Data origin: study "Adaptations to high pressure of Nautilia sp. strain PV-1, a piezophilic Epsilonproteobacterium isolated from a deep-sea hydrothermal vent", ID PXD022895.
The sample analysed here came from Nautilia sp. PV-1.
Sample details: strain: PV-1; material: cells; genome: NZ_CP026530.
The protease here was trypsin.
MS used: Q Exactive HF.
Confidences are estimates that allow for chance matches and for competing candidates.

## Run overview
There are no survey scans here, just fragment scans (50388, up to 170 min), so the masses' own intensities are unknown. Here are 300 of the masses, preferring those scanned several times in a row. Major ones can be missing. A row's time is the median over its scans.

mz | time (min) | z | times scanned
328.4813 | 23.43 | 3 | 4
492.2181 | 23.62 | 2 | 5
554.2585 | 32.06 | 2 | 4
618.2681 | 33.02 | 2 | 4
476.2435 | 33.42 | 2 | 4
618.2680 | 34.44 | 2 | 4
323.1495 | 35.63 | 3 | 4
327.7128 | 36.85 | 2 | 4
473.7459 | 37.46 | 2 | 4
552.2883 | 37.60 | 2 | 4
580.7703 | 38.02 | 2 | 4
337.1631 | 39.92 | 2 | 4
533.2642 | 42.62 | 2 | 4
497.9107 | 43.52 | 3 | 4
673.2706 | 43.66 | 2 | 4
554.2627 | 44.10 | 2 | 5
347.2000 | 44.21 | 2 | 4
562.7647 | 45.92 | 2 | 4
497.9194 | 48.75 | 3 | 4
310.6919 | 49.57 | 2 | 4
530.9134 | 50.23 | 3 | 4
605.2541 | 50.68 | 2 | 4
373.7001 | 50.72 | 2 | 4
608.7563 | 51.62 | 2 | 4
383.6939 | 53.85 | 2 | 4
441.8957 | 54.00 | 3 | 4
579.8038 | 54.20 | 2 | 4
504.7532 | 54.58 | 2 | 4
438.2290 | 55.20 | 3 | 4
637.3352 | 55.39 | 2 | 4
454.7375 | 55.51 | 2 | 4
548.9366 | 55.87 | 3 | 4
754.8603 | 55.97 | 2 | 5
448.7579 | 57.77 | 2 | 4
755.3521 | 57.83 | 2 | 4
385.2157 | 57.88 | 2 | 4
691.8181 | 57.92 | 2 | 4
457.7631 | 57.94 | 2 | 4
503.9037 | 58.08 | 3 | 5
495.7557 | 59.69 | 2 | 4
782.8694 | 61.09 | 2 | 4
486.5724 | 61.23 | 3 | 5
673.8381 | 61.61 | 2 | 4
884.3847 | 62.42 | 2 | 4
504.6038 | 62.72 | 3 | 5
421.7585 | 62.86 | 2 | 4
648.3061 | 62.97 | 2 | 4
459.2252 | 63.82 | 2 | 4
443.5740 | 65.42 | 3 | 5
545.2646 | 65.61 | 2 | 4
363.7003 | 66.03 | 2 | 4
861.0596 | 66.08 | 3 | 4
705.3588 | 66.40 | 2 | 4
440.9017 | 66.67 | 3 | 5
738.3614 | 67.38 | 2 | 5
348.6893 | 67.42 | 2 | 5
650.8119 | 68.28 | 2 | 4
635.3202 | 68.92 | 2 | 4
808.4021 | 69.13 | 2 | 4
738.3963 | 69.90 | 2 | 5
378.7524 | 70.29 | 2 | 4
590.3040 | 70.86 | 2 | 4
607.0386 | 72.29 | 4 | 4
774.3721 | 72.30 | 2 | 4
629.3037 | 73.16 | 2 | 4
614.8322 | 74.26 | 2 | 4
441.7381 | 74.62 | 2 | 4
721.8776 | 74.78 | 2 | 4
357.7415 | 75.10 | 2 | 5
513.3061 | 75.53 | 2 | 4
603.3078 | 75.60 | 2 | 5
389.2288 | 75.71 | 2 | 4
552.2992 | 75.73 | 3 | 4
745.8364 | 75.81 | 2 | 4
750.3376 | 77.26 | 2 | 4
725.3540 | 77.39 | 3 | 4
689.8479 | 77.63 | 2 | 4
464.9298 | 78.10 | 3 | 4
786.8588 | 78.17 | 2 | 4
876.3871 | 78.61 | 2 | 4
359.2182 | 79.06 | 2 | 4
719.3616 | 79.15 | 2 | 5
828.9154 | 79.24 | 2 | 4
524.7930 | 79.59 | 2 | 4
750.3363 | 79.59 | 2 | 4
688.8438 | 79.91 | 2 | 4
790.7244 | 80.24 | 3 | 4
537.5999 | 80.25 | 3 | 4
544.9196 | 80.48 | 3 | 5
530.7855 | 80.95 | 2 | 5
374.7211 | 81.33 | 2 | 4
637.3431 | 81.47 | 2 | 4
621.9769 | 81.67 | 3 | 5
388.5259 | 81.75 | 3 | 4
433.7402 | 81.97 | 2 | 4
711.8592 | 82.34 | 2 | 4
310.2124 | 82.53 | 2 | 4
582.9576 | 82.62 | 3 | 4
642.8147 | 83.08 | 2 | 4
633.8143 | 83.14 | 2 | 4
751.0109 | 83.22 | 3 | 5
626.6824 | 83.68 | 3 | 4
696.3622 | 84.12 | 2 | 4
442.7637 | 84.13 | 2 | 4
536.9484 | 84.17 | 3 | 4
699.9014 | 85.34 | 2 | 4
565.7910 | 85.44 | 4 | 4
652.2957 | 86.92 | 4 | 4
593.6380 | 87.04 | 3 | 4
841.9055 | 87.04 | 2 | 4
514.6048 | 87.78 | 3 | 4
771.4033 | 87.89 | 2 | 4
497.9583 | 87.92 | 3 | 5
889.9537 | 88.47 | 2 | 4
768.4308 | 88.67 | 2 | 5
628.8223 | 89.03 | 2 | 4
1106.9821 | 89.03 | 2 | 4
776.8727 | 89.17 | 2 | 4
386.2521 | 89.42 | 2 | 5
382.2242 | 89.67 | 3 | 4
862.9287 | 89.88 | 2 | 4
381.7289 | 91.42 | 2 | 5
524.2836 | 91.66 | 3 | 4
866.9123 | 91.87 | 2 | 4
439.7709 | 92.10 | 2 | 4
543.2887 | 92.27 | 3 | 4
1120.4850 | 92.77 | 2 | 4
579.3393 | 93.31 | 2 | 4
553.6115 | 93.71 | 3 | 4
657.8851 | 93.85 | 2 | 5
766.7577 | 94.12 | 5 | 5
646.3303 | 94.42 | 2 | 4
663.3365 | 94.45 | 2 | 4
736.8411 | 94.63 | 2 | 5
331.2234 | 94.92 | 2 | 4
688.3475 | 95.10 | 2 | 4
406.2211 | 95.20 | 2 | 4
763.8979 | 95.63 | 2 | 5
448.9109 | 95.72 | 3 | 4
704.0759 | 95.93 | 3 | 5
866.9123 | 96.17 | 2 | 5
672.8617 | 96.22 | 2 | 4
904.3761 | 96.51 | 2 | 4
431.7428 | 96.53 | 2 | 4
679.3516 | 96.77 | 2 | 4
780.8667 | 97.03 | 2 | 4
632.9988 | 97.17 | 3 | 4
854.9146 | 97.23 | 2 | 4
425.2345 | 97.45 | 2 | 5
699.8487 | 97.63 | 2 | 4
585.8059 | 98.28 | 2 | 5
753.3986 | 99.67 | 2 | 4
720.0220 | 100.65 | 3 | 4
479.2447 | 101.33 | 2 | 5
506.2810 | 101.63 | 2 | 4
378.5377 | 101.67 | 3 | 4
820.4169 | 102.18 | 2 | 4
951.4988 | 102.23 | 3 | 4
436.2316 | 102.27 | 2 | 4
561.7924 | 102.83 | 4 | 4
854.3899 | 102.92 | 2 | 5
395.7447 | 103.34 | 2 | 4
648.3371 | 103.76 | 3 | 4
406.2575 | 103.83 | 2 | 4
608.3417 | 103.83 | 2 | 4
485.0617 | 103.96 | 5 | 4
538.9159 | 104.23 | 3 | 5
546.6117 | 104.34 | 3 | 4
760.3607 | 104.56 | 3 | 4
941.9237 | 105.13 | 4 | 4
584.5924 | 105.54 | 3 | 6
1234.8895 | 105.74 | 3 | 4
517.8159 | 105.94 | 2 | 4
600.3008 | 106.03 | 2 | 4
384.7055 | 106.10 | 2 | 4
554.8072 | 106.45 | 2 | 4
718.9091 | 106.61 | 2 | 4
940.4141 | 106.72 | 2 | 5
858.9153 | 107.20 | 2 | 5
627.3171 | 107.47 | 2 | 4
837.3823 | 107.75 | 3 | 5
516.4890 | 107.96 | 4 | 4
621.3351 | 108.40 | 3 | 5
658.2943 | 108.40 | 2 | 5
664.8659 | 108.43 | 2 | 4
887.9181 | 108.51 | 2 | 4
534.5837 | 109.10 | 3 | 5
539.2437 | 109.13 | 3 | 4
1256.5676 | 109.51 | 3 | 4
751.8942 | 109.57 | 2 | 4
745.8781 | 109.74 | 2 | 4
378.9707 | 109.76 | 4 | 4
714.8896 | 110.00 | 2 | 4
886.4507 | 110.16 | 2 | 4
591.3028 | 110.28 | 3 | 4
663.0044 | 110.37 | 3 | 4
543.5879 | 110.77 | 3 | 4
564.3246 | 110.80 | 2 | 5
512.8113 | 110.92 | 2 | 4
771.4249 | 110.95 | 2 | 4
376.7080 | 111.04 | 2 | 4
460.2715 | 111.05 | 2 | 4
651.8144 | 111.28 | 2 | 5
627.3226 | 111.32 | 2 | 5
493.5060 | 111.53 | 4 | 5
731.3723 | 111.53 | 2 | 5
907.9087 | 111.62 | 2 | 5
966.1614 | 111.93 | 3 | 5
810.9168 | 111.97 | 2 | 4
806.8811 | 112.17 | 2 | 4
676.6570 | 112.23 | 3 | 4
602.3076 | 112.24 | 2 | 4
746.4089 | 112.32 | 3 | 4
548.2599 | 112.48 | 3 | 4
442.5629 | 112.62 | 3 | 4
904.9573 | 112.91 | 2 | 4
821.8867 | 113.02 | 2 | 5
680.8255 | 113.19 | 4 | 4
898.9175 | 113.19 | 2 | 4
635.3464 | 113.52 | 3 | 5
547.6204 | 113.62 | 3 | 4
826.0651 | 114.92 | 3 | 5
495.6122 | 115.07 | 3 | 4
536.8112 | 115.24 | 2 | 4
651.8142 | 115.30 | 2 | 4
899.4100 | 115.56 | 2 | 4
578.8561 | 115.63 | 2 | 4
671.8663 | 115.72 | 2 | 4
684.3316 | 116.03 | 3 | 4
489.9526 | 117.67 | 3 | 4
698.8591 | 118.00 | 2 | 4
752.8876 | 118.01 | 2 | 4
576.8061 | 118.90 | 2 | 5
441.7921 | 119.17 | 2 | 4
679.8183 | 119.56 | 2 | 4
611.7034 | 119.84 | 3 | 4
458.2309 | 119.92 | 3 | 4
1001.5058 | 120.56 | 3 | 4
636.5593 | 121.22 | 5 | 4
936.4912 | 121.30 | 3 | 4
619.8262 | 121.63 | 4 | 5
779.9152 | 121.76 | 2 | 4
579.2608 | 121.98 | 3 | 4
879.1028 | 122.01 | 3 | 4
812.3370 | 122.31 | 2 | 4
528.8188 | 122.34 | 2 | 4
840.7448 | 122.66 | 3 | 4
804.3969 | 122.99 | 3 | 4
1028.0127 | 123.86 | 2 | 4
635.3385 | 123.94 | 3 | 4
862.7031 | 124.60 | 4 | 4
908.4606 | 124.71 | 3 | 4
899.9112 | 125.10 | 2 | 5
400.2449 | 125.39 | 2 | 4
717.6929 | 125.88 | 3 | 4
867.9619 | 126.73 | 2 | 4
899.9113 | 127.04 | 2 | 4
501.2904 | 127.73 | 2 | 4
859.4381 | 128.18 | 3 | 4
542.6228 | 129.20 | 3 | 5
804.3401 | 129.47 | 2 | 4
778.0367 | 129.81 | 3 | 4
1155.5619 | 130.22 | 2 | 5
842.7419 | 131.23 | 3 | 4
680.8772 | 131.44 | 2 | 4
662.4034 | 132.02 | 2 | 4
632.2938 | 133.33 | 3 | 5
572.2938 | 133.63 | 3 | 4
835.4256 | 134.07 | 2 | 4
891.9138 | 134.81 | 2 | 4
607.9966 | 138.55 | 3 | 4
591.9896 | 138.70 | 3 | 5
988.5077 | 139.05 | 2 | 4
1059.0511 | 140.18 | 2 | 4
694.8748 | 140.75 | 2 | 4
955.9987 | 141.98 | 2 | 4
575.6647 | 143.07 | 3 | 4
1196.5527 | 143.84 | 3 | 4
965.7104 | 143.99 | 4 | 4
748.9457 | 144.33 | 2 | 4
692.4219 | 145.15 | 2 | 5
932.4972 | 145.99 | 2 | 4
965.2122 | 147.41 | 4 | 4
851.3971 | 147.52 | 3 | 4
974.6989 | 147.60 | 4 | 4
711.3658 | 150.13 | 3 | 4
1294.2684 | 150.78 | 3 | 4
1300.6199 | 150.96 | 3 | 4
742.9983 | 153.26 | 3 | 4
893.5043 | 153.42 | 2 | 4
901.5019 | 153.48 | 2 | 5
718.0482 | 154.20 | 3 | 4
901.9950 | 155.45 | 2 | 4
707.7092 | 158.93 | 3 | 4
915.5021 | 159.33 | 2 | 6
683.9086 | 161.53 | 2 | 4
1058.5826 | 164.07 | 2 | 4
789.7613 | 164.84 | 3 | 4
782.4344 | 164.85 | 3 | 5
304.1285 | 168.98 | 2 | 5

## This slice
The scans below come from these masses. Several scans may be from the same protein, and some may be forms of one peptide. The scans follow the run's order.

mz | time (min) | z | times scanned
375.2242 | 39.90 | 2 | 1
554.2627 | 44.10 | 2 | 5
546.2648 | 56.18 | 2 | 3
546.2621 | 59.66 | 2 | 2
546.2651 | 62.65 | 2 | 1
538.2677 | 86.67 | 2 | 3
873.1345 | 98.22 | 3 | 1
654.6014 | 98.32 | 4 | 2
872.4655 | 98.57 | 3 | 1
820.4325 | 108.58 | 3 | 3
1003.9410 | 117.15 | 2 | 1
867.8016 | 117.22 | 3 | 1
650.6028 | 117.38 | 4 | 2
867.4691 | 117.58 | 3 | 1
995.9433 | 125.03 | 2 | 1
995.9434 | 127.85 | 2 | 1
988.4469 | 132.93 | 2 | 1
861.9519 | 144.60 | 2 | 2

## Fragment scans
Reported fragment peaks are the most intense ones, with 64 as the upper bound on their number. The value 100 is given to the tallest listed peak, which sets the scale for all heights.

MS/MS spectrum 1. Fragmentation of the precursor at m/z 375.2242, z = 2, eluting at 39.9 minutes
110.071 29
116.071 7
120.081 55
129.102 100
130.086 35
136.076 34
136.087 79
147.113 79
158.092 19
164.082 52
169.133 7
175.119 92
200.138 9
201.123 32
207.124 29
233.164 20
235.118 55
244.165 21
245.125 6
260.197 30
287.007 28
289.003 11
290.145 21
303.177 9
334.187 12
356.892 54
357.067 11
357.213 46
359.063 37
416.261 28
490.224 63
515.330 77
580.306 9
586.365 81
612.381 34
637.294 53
Candidates:
* [Delta:H(2)C(2)]-HAVIAGR (confidence 85%)
Source protein: Thiazole synthase (thiG, B9L7B6, Nautilia profundicola)
Peaks accounted for: 175.119 y1; 303.177 y3; 416.261 y4; 515.330 y5; 586.365 y6; 164.082 b1; 235.118 b2; 334.187 b3; 158.092 y1-NH3; 136.087 a1; 207.124 a2; 110.071 Imm-H

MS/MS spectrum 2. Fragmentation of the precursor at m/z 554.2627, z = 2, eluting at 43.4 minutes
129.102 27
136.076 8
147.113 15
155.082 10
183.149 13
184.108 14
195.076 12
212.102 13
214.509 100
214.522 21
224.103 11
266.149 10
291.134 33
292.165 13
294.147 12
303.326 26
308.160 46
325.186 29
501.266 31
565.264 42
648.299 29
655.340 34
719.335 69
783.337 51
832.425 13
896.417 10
Candidates:
* NPIAM[Oxidation]AEAM[Oxidation]K (confidence 99%)
Source protein: Thiazole synthase (thiG, B9L7B6, Nautilia profundicola)
Peaks accounted for: 147.113 y1; 294.147 y2; 565.264 y5; 783.337 y7; 896.417 y8; 212.102 b2; 325.186 b3; 129.102 y1-H2O; 501.266 y5-CH4SO; 648.299 y6-CH4SO; 719.335 y7-CH4SO; 832.425 y8-CH4SO; 195.076 b2-NH3; 308.160 b3-NH3; 184.108 a2

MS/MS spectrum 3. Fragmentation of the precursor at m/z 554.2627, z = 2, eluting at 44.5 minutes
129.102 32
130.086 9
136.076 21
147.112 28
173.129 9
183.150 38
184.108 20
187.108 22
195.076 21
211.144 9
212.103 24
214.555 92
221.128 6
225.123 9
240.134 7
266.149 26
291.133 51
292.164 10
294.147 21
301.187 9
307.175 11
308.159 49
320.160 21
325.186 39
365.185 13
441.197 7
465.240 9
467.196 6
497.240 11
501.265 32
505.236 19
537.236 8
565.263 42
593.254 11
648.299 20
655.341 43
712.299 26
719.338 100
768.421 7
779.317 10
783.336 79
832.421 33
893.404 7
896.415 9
The same precursor as scan 2. Recurring here: that scan's b2, b3, y1, y2, y5, y7 and y8.
Candidates:
* NPIAM[Oxidation]AEAM[Oxidation]K (confidence 99%)
Source protein: Thiazole synthase (thiG, B9L7B6, Nautilia profundicola)
Peaks accounted for: 147.112 y1; 294.147 y2; 365.185 y3; 565.263 y5; 712.299 y6; 783.336 y7; 896.415 y8; 497.240 y9²⁺; 212.103 b2; 325.186 b3; 129.102 y1-H2O; 130.086 y1-NH3; 301.187 y3-CH4SO; 501.265 y5-CH4SO; 648.299 y6-CH4SO; 719.338 y7-CH4SO; 832.421 y8-CH4SO; 465.240 y9-CH4SO²⁺; 195.076 b2-NH3; 307.175 b3-H2O; 308.159 b3-NH3; 184.108 a2

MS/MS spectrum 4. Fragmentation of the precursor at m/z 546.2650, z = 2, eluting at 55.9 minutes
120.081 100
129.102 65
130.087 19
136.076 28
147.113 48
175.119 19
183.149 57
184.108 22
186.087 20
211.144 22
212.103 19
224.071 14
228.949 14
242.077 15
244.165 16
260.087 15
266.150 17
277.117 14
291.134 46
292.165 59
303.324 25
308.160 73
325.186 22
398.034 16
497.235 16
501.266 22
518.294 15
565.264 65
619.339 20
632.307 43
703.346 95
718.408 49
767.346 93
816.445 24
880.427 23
Relative to scan 2, this peptide measures about 16.00 Da lighter. Shared peaks include scan 2's b2, b3, y1 and y5. Moved by the same mass: scan 2's y7 to 767.346, y8 to 880.427.
Candidates:
* NPIAMAEAM[Oxidation]K (confidence 85%)
Source protein: Thiazole synthase (thiG, B9L7B6, Nautilia profundicola)
Peaks accounted for: 147.113 y1; 565.264 y5; 767.346 y7; 880.427 y8; 212.103 b2; 325.186 b3; 129.102 y1-H2O; 130.087 y1-NH3; 501.266 y5-CH4SO; 632.307 y6-CH4SO; 703.346 y7-CH4SO; 308.160 b3-NH3; 184.108 a2

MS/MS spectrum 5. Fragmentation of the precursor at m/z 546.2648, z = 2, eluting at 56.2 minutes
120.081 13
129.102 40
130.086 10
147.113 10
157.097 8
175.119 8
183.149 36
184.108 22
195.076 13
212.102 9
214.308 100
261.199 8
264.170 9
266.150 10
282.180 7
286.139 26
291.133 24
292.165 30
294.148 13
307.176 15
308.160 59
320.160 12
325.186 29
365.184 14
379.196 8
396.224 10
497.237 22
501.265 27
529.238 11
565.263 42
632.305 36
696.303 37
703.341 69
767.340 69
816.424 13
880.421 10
Same precursor as scan 4 and at about the same time. The peaks in common include that scan's b2, b3, y1, y5, y7 and y8.
Candidates:
* NPIAMAEAM[Oxidation]K (confidence 99%)
Source protein: Thiazole synthase (thiG, B9L7B6, Nautilia profundicola)
Peaks accounted for: 147.113 y1; 294.148 y2; 365.184 y3; 565.263 y5; 696.303 y6; 767.340 y7; 880.421 y8; 212.102 b2; 325.186 b3; 396.224 b4; 129.102 y1-H2O; 130.086 y1-NH3; 501.265 y5-CH4SO; 632.305 y6-CH4SO; 703.341 y7-CH4SO; 816.424 y8-CH4SO; 195.076 b2-NH3; 307.176 b3-H2O; 308.160 b3-NH3; 379.196 b4-NH3; 184.108 a2; 282.180 int. PIA

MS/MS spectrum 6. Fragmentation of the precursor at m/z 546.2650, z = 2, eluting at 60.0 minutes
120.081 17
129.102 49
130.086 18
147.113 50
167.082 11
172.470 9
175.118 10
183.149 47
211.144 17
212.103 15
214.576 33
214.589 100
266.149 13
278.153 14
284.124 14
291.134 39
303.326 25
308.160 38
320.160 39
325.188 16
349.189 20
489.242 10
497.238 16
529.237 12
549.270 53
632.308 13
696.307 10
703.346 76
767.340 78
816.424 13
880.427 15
Same precursor as scan 4, but 4 min later. A modification may sit on another residue here, which would move the fragments between the two sites. The peaks in common include scan 4's b2, b3, y1, y7 and y8.
Candidates:
* NPIAM[Oxidation]AEAMK (confidence 99%)
Source protein: Thiazole synthase (thiG, B9L7B6, Nautilia profundicola)
Peaks accounted for: 147.113 y1; 278.153 y2; 349.189 y3; 549.270 y5; 696.307 y6; 767.340 y7; 880.427 y8; 489.242 y9²⁺; 212.103 b2; 325.188 b3; 129.102 y1-H2O; 130.086 y1-NH3; 632.308 y6-CH4SO; 703.346 y7-CH4SO; 816.424 y8-CH4SO; 308.160 b3-NH3

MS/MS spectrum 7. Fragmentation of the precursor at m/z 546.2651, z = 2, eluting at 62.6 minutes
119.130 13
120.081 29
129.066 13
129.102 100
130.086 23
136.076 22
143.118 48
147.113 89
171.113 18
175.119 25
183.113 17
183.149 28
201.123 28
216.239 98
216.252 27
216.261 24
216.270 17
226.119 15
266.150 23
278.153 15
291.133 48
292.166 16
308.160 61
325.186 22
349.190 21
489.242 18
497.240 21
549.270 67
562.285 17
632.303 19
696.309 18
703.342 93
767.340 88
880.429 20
Same precursor as scan 4, but 7 min later. A modification may sit on another residue here, which would move the fragments between the two sites. Shared peaks include scan 4's b3, y1, y7 and y8.
Candidates:
* NPIAM[Oxidation]AEAMK (confidence 99%)
Source protein: Thiazole synthase (thiG, B9L7B6, Nautilia profundicola)
Peaks accounted for: 147.113 y1; 278.153 y2; 349.190 y3; 549.270 y5; 696.309 y6; 767.340 y7; 880.429 y8; 489.242 y9²⁺; 325.186 b3; 129.102 y1-H2O; 130.086 y1-NH3; 632.303 y6-CH4SO; 703.342 y7-CH4SO; 308.160 b3-NH3

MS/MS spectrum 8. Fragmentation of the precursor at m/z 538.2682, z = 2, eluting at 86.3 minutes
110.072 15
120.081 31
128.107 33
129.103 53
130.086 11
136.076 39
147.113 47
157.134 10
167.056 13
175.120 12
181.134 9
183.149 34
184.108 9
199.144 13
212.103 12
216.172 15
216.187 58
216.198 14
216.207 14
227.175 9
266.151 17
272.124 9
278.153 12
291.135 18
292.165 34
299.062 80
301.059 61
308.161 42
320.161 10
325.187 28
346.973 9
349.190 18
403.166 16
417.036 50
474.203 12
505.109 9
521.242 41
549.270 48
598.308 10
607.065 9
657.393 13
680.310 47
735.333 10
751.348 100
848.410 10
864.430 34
Relative to scan 5, this peptide measures about 15.99 Da lighter. Recurring here: scan 5's b2, b3 and y1. Moved by the same mass: scan 5's y2 to 278.153, y3 to 349.190, y5 to 549.270, y6 to 680.310, y7 to 751.348.
Candidates:
* NPIAMAEAMK (confidence 99%)
Source protein: Thiazole synthase (thiG, B9L7B6, Nautilia profundicola)
Peaks accounted for: 147.113 y1; 278.153 y2; 349.190 y3; 549.270 y5; 680.310 y6; 751.348 y7; 864.430 y8; 212.103 b2; 325.187 b3; 129.103 y1-H2O; 130.086 y1-NH3; 308.161 b3-NH3; 184.108 a2; 272.124 int. AEA; 403.166 int. AMAE

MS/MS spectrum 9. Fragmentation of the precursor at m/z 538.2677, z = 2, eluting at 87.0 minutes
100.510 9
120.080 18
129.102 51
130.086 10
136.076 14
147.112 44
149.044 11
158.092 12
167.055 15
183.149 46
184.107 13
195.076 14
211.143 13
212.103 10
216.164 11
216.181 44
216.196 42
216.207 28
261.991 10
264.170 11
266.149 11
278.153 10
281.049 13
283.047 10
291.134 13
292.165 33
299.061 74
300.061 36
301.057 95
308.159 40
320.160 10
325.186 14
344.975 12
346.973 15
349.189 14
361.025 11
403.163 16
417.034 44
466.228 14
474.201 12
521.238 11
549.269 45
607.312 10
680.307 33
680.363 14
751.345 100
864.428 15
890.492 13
Same precursor as scan 8. The peaks in common include that scan's b3, y1, y2, y3, y5, y6, y7 and y8.
Candidates:
* NPIAMAEAMK (confidence 99%)
Source protein: Thiazole synthase (thiG, B9L7B6, Nautilia profundicola)
Peaks accounted for: 147.112 y1; 278.153 y2; 349.189 y3; 549.269 y5; 680.307 y6; 751.345 y7; 864.428 y8; 212.103 b2; 325.186 b3; 129.102 y1-H2O; 130.086 y1-NH3; 195.076 b2-NH3; 308.159 b3-NH3; 184.107 a2; 403.163 int. AMAE

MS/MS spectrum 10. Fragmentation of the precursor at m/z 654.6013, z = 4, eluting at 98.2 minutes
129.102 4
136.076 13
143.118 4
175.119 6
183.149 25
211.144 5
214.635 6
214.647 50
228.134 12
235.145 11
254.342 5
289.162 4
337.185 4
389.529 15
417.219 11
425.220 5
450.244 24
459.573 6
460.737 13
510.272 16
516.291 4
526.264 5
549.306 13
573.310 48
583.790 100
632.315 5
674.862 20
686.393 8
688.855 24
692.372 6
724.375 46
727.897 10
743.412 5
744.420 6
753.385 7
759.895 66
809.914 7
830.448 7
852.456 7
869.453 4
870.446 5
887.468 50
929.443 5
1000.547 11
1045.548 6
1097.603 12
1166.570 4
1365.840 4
Candidates:
* RLENAGAHAVM[Oxidation]PLAAPIGSGLGVQNR (confidence 99%)
Source protein: Thiazole synthase (thiG, B9L7B6, Nautilia profundicola)
Peaks accounted for: 175.119 y1; 289.162 y2; 417.219 y3; 516.291 y4; 573.310 y5; 686.393 y6; 743.412 y7; 830.448 y8; 887.468 y9; 1000.547 y10; 1097.603 y11; 549.306 y11²⁺; 425.220 b8²⁺; 460.737 b9²⁺; 510.272 b10²⁺; 1166.570 b11; 583.790 b11²⁺; 389.529 b11³⁺; 632.315 b12²⁺; 688.855 b13²⁺; 459.573 b13³⁺; 724.375 b14²⁺; 759.895 b15²⁺; 869.453 y9-H2O; 870.446 y9-NH3; 183.149 int. PL-CO; 211.144 int. PL; 228.134 int. VQ

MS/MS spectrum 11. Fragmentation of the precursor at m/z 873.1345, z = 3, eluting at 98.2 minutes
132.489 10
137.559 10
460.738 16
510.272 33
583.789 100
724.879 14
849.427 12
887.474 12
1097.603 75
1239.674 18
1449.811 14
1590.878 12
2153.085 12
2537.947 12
Candidates:
* RLENAGAHAVM[Oxidation]PLAAPIGSGLGVQNR with an M+2 precursor (confidence 90%)
Source protein: Thiazole synthase (thiG, B9L7B6, Nautilia profundicola)
Peaks accounted for: 887.474 y9; 1097.603 y11; 1239.674 y13; 1449.811 y15; 849.427 b8; 460.738 b9²⁺; 510.272 b10²⁺; 583.789 b11²⁺

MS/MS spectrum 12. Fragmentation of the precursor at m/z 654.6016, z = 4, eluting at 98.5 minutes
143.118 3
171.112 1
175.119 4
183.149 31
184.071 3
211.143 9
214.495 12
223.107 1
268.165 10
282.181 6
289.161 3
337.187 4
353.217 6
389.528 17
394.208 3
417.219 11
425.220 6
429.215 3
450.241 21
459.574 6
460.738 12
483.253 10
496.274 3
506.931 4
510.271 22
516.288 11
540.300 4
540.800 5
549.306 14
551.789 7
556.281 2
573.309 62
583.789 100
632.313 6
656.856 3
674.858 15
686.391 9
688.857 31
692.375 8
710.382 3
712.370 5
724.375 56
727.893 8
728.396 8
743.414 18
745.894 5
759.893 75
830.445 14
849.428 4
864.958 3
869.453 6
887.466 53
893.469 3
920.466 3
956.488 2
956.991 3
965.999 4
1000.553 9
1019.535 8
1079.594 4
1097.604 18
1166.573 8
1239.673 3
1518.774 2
Same precursor as scan 10 and at about the same time. The peaks in common include scan 10's y5, y6, y7, y8, y9, y10, y11 and y11²⁺.
Candidates:
* RLENAGAHAVM[Oxidation]PLAAPIGSGLGVQNR (confidence 99%)
Source protein: Thiazole synthase (thiG, B9L7B6, Nautilia profundicola)
Peaks accounted for: 175.119 y1; 289.161 y2; 417.219 y3; 516.288 y4; 573.309 y5; 686.391 y6; 743.414 y7; 830.445 y8; 887.466 y9; 1000.553 y10; 1097.604 y11; 549.306 y11²⁺; 1239.673 y13; 712.370 b7; 849.428 b8; 425.220 b8²⁺; 920.466 b9; 460.738 b9²⁺; 1019.535 b10; 510.271 b10²⁺; 1166.573 b11; 583.789 b11²⁺; 389.528 b11³⁺; 632.313 b12²⁺; 688.857 b13²⁺; 459.574 b13³⁺; 724.375 b14²⁺; 483.253 b14³⁺; 1518.774 b15; 759.893 b15²⁺; 506.931 b15³⁺; 864.958 b17²⁺; 893.469 b18²⁺; 556.281 y5-NH3; 869.453 y9-H2O; 1079.594 y11-H2O; 540.300 y11-H2O²⁺; 956.488 b20-H2O²⁺; 956.991 b20-NH3²⁺; 143.118 int. AV-CO; 171.112 int. AV; 183.149 int. PL-CO; 211.143 int. PL; 268.165 int. PIG; 282.181 int. PLA; 353.217 int. PLAA; 429.215 int. M[Oxidation]PLA; 540.800 y11-H2O²⁺ isotope

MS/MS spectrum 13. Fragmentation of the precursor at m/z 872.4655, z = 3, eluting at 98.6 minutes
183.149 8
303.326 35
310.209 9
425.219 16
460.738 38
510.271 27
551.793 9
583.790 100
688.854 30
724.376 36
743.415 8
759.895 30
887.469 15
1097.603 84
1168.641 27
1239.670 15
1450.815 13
The same neutral mass as scan 10, at another charge and at about the same time. Shared peaks include scan 10's b10²⁺, b11²⁺, b13²⁺, b14²⁺, b15²⁺, y7, y9 and y11.
Candidates:
* RLENAGAHAVM[Oxidation]PLAAPIGSGLGVQNR (confidence 90%)
Source protein: Thiazole synthase (thiG, B9L7B6, Nautilia profundicola)
Peaks accounted for: 743.415 y7; 887.469 y9; 1097.603 y11; 1168.641 y12; 1239.670 y13; 425.219 b8²⁺; 460.738 b9²⁺; 510.271 b10²⁺; 583.790 b11²⁺; 688.854 b13²⁺; 724.376 b14²⁺; 759.895 b15²⁺

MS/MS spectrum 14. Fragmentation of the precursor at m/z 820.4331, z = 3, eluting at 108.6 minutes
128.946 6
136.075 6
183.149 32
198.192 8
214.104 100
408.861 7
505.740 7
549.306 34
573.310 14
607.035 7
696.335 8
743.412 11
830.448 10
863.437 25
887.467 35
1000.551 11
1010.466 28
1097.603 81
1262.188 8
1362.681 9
Compared with scan 13, the neutral mass is about 156.10 Da lighter. Shared peaks include scan 13's y7, y9 and y11. Moved by the same mass, divided by the ion's charge: scan 13's b11²⁺ to 505.740 (b10²⁺ here).
Candidates:
* LENAGAHAVM[Oxidation]PLAAPIGSGLGVQNR (confidence 90%)
Source protein: Thiazole synthase (thiG, B9L7B6, Nautilia profundicola)
Peaks accounted for: 573.310 y5; 743.412 y7; 830.448 y8; 887.467 y9; 1000.551 y10; 1097.603 y11; 549.306 y11²⁺; 863.437 b9; 1010.466 b10; 505.740 b10²⁺; 1362.681 b14

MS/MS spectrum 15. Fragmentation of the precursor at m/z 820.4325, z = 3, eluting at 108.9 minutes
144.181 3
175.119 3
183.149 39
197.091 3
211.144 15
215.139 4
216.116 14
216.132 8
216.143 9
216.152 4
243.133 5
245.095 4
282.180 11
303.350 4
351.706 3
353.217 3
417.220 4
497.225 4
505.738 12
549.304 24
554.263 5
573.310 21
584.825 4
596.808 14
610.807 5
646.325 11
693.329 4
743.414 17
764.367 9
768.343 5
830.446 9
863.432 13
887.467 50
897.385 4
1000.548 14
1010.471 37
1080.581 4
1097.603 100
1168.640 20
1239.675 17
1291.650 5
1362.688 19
Same precursor as scan 14 and at about the same time. Recurring here: that scan's b14, y5, y7, y8, y9, y10, y11 and y11²⁺.
Candidates:
* LENAGAHAVM[Oxidation]PLAAPIGSGLGVQNR (confidence 99%)
Source protein: Thiazole synthase (thiG, B9L7B6, Nautilia profundicola)
Peaks accounted for: 175.119 y1; 417.220 y3; 573.310 y5; 743.414 y7; 830.446 y8; 887.467 y9; 1000.548 y10; 1097.603 y11; 549.304 y11²⁺; 1168.640 y12; 584.825 y12²⁺; 1239.675 y13; 243.133 b2; 693.329 b7; 764.367 b8; 863.432 b9; 1010.471 b10; 505.738 b10²⁺; 554.263 b11²⁺; 610.807 b12²⁺; 1291.650 b13; 646.325 b13²⁺; 1362.688 b14; 1080.581 y11-NH3; 497.225 b10-NH3²⁺; 215.139 a2; 183.149 int. PL-CO; 211.144 int. PL; 245.095 int. M[Oxidation]P; 282.180 int. PLA; 353.217 int. PLAA

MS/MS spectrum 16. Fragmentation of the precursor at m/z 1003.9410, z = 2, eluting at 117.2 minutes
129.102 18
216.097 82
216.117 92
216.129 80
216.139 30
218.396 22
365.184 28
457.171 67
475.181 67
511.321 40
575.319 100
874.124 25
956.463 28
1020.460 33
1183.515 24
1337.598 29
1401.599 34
Candidates:
* EDFTIM[Oxidation]AYTNDDPIM[Oxidation]AK (confidence 90%)
Source protein: Thiazole synthase (thiG, B9L7B6, Nautilia profundicola)
Peaks accounted for: 365.184 y3; 575.319 y5; 1020.460 y9; 1183.515 y10; 1401.599 y12; 129.102 y1-H2O; 511.321 y5-CH4SO; 956.463 y9-CH4SO; 1337.598 y12-CH4SO; 475.181 b4-H2O

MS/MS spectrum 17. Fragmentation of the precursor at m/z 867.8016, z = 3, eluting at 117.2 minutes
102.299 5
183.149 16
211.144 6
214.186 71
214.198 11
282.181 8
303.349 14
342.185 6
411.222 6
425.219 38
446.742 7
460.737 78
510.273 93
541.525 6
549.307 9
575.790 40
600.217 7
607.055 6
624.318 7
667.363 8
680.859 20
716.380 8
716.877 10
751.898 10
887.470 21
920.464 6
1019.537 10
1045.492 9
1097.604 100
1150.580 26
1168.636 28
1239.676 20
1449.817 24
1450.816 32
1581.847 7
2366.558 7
Candidates:
* RLENAGAHAVMPLAAPIGSGLGVQNR with an M+2 precursor (confidence 90%)
Source protein: Thiazole synthase (thiG, B9L7B6, Nautilia profundicola)
Peaks accounted for: 887.470 y9; 1097.604 y11; 549.307 y11²⁺; 1168.636 y12; 1239.676 y13; 1449.817 y15; 425.219 b8²⁺; 920.464 b9; 460.737 b9²⁺; 1019.537 b10; 510.273 b10²⁺; 1150.580 b11; 575.790 b11²⁺; 624.318 b12²⁺; 680.859 b13²⁺; 716.380 b14²⁺; 751.898 b15²⁺; 183.149 int. PL-CO; 211.144 int. PL; 282.181 int. PLA; 342.185 int. MPL; 716.877 b14²⁺ isotope; 1450.816 y15 isotope

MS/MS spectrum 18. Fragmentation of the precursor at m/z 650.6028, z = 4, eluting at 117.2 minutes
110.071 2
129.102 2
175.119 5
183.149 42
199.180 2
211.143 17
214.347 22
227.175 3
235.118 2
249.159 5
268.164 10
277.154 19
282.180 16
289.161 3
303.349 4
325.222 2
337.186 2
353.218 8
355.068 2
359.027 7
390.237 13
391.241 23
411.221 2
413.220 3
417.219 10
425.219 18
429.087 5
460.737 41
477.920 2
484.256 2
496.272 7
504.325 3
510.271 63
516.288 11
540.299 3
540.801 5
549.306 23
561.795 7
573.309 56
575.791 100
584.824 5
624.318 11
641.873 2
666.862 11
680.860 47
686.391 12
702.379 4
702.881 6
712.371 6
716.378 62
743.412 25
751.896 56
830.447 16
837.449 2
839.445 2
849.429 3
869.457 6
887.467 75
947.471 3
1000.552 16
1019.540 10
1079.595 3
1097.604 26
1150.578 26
Relative to scan 13, the neutral mass is about 15.99 Da lighter. The peaks in common include scan 13's b8²⁺, b9²⁺, b10²⁺, y7, y9 and y11. Shifted by that mass, divided by the ion's charge: scan 13's b11²⁺ to 575.791, b13²⁺ to 680.860, b14²⁺ to 716.378, b15²⁺ to 751.896.
Candidates:
* RLENAGAHAVMPLAAPIGSGLGVQNR (confidence 99%)
Source protein: Thiazole synthase (thiG, B9L7B6, Nautilia profundicola)
Peaks accounted for: 175.119 y1; 289.161 y2; 417.219 y3; 516.288 y4; 573.309 y5; 686.391 y6; 743.412 y7; 830.447 y8; 887.467 y9; 1000.552 y10; 1097.604 y11; 549.306 y11²⁺; 584.824 y12²⁺; 712.371 b7; 849.429 b8; 425.219 b8²⁺; 460.737 b9²⁺; 1019.540 b10; 510.271 b10²⁺; 1150.578 b11; 575.791 b11²⁺; 624.318 b12²⁺; 680.860 b13²⁺; 716.378 b14²⁺; 477.920 b14³⁺; 751.896 b15²⁺; 869.457 y9-H2O; 1079.595 y11-H2O; 540.299 y11-H2O²⁺; 183.149 int. PL-CO; 211.143 int. PL; 268.164 int. PIG; 282.180 int. PLA; 353.218 int. PLAA; 413.220 int. MPLA; 110.071 Imm-H

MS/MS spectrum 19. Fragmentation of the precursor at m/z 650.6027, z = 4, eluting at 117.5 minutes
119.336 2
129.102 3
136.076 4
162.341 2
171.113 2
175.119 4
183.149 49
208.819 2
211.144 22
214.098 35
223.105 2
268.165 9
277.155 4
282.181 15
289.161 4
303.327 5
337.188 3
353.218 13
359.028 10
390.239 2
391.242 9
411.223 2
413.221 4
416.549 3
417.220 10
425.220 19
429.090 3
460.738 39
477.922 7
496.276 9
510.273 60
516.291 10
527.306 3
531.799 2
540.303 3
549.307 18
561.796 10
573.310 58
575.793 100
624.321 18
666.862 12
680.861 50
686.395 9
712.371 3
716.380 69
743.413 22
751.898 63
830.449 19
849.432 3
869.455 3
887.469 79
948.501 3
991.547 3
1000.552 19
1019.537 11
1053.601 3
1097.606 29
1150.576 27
Same precursor as scan 18 and at about the same time. The peaks in common include scan 18's y5, y6, y7, y8, y9, y10, y11 and y11²⁺.
Candidates:
* RLENAGAHAVMPLAAPIGSGLGVQNR (confidence 99%)
Source protein: Thiazole synthase (thiG, B9L7B6, Nautilia profundicola)
Peaks accounted for: 175.119 y1; 289.161 y2; 417.220 y3; 516.291 y4; 573.310 y5; 686.395 y6; 743.413 y7; 830.449 y8; 887.469 y9; 1000.552 y10; 1097.606 y11; 549.307 y11²⁺; 712.371 b7; 849.432 b8; 425.220 b8²⁺; 460.738 b9²⁺; 1019.537 b10; 510.273 b10²⁺; 1150.576 b11; 575.793 b11²⁺; 624.321 b12²⁺; 416.549 b12³⁺; 680.861 b13²⁺; 716.380 b14²⁺; 477.922 b14³⁺; 751.898 b15²⁺; 869.455 y9-H2O; 540.303 y11-H2O²⁺; 948.501 b20-H2O²⁺; 991.547 a10; 171.113 int. AV; 183.149 int. PL-CO; 211.144 int. PL; 268.165 int. PIG; 282.181 int. PLA; 353.218 int. PLAA; 413.221 int. MPLA

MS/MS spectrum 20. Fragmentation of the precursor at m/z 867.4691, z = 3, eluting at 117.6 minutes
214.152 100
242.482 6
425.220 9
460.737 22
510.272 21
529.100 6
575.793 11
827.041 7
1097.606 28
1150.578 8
Candidates:
* RLENAGAHAVMPLAAPIGSGLGVQNR with an M+1 precursor (confidence 60%)
Source protein: Thiazole synthase (thiG, B9L7B6, Nautilia profundicola), if the peptide is right
Peaks accounted for: 1097.606 y11; 425.220 b8²⁺; 460.737 b9²⁺; 510.272 b10²⁺; 1150.578 b11; 575.793 b11²⁺

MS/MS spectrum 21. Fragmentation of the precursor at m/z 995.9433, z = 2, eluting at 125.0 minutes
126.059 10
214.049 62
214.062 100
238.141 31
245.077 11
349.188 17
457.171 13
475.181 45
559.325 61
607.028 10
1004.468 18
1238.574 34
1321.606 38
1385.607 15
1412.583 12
Relative to scan 16, this peptide measures about 16.00 Da lighter. Shifted by that mass: scan 16's y3 to 349.188, y5 to 559.325, y9 to 1004.468, y12 to 1385.607.
Candidates:
* EDFTIM[Oxidation]AYTNDDPIMAK (confidence 90%)
Source protein: Thiazole synthase (thiG, B9L7B6, Nautilia profundicola)
Peaks accounted for: 349.188 y3; 559.325 y5; 1004.468 y9; 1238.574 y11; 1385.607 y12; 245.077 b2; 1321.606 y12-CH4SO; 475.181 b4-H2O

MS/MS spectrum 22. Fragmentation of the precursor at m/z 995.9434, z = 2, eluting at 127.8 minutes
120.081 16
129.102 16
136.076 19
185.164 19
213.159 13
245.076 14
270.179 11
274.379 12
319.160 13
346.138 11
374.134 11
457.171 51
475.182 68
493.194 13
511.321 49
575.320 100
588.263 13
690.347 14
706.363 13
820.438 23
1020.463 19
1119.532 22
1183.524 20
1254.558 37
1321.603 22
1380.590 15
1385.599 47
Against scan 16, the neutral mass is about 16.00 Da lighter. Shared peaks include scan 16's y5, y9 and y10. Shifted by that mass: scan 16's y12 to 1385.599.
Candidates:
* EDFTIMAYTNDDPIM[Oxidation]AK (confidence 99%)
Source protein: Thiazole synthase (thiG, B9L7B6, Nautilia profundicola)
Peaks accounted for: 575.320 y5; 690.347 y6; 1020.463 y9; 1183.524 y10; 1254.558 y11; 1385.599 y12; 245.076 b2; 493.194 b4; 129.102 y1-H2O; 511.321 y5-CH4SO; 1119.532 y10-CH4SO; 1321.603 y12-CH4SO; 374.134 b3-H2O; 475.182 b4-H2O; 588.263 b5-H2O; 120.081 Imm-F; 136.076 Imm-Y

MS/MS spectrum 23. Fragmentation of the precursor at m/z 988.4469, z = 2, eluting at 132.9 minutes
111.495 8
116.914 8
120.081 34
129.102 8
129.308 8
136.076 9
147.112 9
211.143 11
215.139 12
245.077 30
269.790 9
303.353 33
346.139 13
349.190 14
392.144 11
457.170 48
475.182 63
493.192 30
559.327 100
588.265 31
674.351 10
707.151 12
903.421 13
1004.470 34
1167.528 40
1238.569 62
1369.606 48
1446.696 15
Candidates:
* EDFTIMAYTNDDPIMAK with an M+1 precursor (confidence 99%)
Source protein: Thiazole synthase (thiG, B9L7B6, Nautilia profundicola)
Peaks accounted for: 147.112 y1; 349.190 y3; 559.327 y5; 674.351 y6; 903.421 y8; 1004.470 y9; 1167.528 y10; 1238.569 y11; 1369.606 y12; 245.077 b2; 392.144 b3; 493.192 b4; 129.102 y1-H2O; 475.182 b4-H2O; 588.265 b5-H2O; 211.143 int. PI; 215.139 int. TI; 120.081 Imm-F; 136.076 Imm-Y

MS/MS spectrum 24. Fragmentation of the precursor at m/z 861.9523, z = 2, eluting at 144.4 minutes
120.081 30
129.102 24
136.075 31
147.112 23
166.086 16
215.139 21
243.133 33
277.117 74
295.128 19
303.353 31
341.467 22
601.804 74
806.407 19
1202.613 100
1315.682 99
Candidates:
* KPYATASSPLEGLIEF (confidence 90%)
Source protein: Thiazole synthase (thiG, B9L7B6, Nautilia profundicola)
Peaks accounted for: 166.086 y1; 295.128 y2; 806.407 b8; 1202.613 b12; 601.804 b12²⁺; 1315.682 b13; 277.117 y2-H2O; 215.139 int. LE-CO; 243.133 int. LE; 120.081 Imm-F; 136.075 Imm-Y

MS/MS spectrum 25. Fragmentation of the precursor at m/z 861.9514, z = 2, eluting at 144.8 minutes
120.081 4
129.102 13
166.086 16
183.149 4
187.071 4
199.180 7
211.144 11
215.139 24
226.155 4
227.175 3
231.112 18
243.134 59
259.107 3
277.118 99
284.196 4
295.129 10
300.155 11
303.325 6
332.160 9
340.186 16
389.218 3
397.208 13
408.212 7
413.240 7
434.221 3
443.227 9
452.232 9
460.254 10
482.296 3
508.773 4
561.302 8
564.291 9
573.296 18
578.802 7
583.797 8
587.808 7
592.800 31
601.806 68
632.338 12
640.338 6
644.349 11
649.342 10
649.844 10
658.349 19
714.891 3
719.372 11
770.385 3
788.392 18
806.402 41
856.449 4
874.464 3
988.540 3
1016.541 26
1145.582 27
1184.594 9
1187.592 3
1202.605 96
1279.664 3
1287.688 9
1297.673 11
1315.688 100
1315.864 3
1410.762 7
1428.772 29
Same precursor as scan 24 and at about the same time. Recurring here: that scan's b8, b12, b12²⁺, b13, y1 and y2.
Candidates:
* KPYATASSPLEGLIEF (confidence 99%)
Source protein: Thiazole synthase (thiG, B9L7B6, Nautilia profundicola)
Peaks accounted for: 166.086 y1; 295.129 y2; 408.212 y3; 226.155 b2; 389.218 b3; 460.254 b4; 561.302 b5; 632.338 b6; 719.372 b7; 806.402 b8; 452.232 b9²⁺; 1016.541 b10; 508.773 b10²⁺; 1145.582 b11; 573.296 b11²⁺; 1202.605 b12; 601.806 b12²⁺; 1315.688 b13; 658.349 b13²⁺; 1428.772 b14; 714.891 b14²⁺; 277.118 y2-H2O; 443.227 b4-NH3; 788.392 b8-H2O; 564.291 b11-H2O²⁺; 1184.594 b12-H2O; 592.800 b12-H2O²⁺; 1297.673 b13-H2O; 649.342 b13-H2O²⁺; 1410.762 b14-H2O; 988.540 a10; 1287.688 a13; 183.149 int. PL-CO; 187.071 int. EG; 199.180 int. LI-CO; 211.144 int. PL; 215.139 int. LE-CO; 227.175 int. LI; 243.134 int. LE; 284.196 int. GLI; 300.155 int. LEG; 332.160 int. PYA; 340.186 int. PLE; 397.208 int. PLEG; 413.240 int. LEGL; 120.081 Imm-F; 649.844 b13-H2O²⁺ isotope

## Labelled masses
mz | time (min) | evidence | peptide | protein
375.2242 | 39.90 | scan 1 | [Delta:H(2)C(2)]-HAVIAGR | thiG
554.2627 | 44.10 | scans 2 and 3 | NPIAM[Oxidation]AEAM[Oxidation]K | thiG
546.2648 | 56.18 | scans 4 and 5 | NPIAMAEAM[Oxidation]K | thiG
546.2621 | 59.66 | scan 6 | NPIAM[Oxidation]AEAMK | thiG
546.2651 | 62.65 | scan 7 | NPIAM[Oxidation]AEAMK | thiG
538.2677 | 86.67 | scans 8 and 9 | NPIAMAEAMK | thiG
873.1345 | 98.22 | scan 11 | RLENAGAHAVM[Oxidation]PLAAPIGSGLGVQNR with an M+2 precursor | thiG
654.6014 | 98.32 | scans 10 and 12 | RLENAGAHAVM[Oxidation]PLAAPIGSGLGVQNR | thiG
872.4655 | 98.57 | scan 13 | RLENAGAHAVM[Oxidation]PLAAPIGSGLGVQNR | thiG
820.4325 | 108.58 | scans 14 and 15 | LENAGAHAVM[Oxidation]PLAAPIGSGLGVQNR | thiG
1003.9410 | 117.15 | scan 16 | EDFTIM[Oxidation]AYTNDDPIM[Oxidation]AK | thiG
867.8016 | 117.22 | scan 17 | RLENAGAHAVMPLAAPIGSGLGVQNR with an M+2 precursor | thiG
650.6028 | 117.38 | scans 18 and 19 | RLENAGAHAVMPLAAPIGSGLGVQNR | thiG
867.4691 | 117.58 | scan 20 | RLENAGAHAVMPLAAPIGSGLGVQNR with an M+1 precursor (uncertain) | thiG, if the peptide is right
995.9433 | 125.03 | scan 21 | EDFTIM[Oxidation]AYTNDDPIMAK | thiG
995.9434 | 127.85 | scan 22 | EDFTIMAYTNDDPIM[Oxidation]AK | thiG
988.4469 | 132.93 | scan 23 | EDFTIMAYTNDDPIMAK with an M+1 precursor | thiG
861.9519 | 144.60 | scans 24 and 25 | KPYATASSPLEGLIEF | thiG

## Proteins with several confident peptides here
- Scans 1, 2, 3, 4, 5, 6, 7, 8, 9, 10, 11, 12, 13, 14, 15, 16, 17, 18, 19, 21, 22, 23, 24 and 25: 6 peptides of Thiazole synthase (thiG, B9L7B6, Nautilia profundicola). These scans cover residues 127-169, 217-233 and 244-259 of its 259 residues. Scan 20 may belong here too.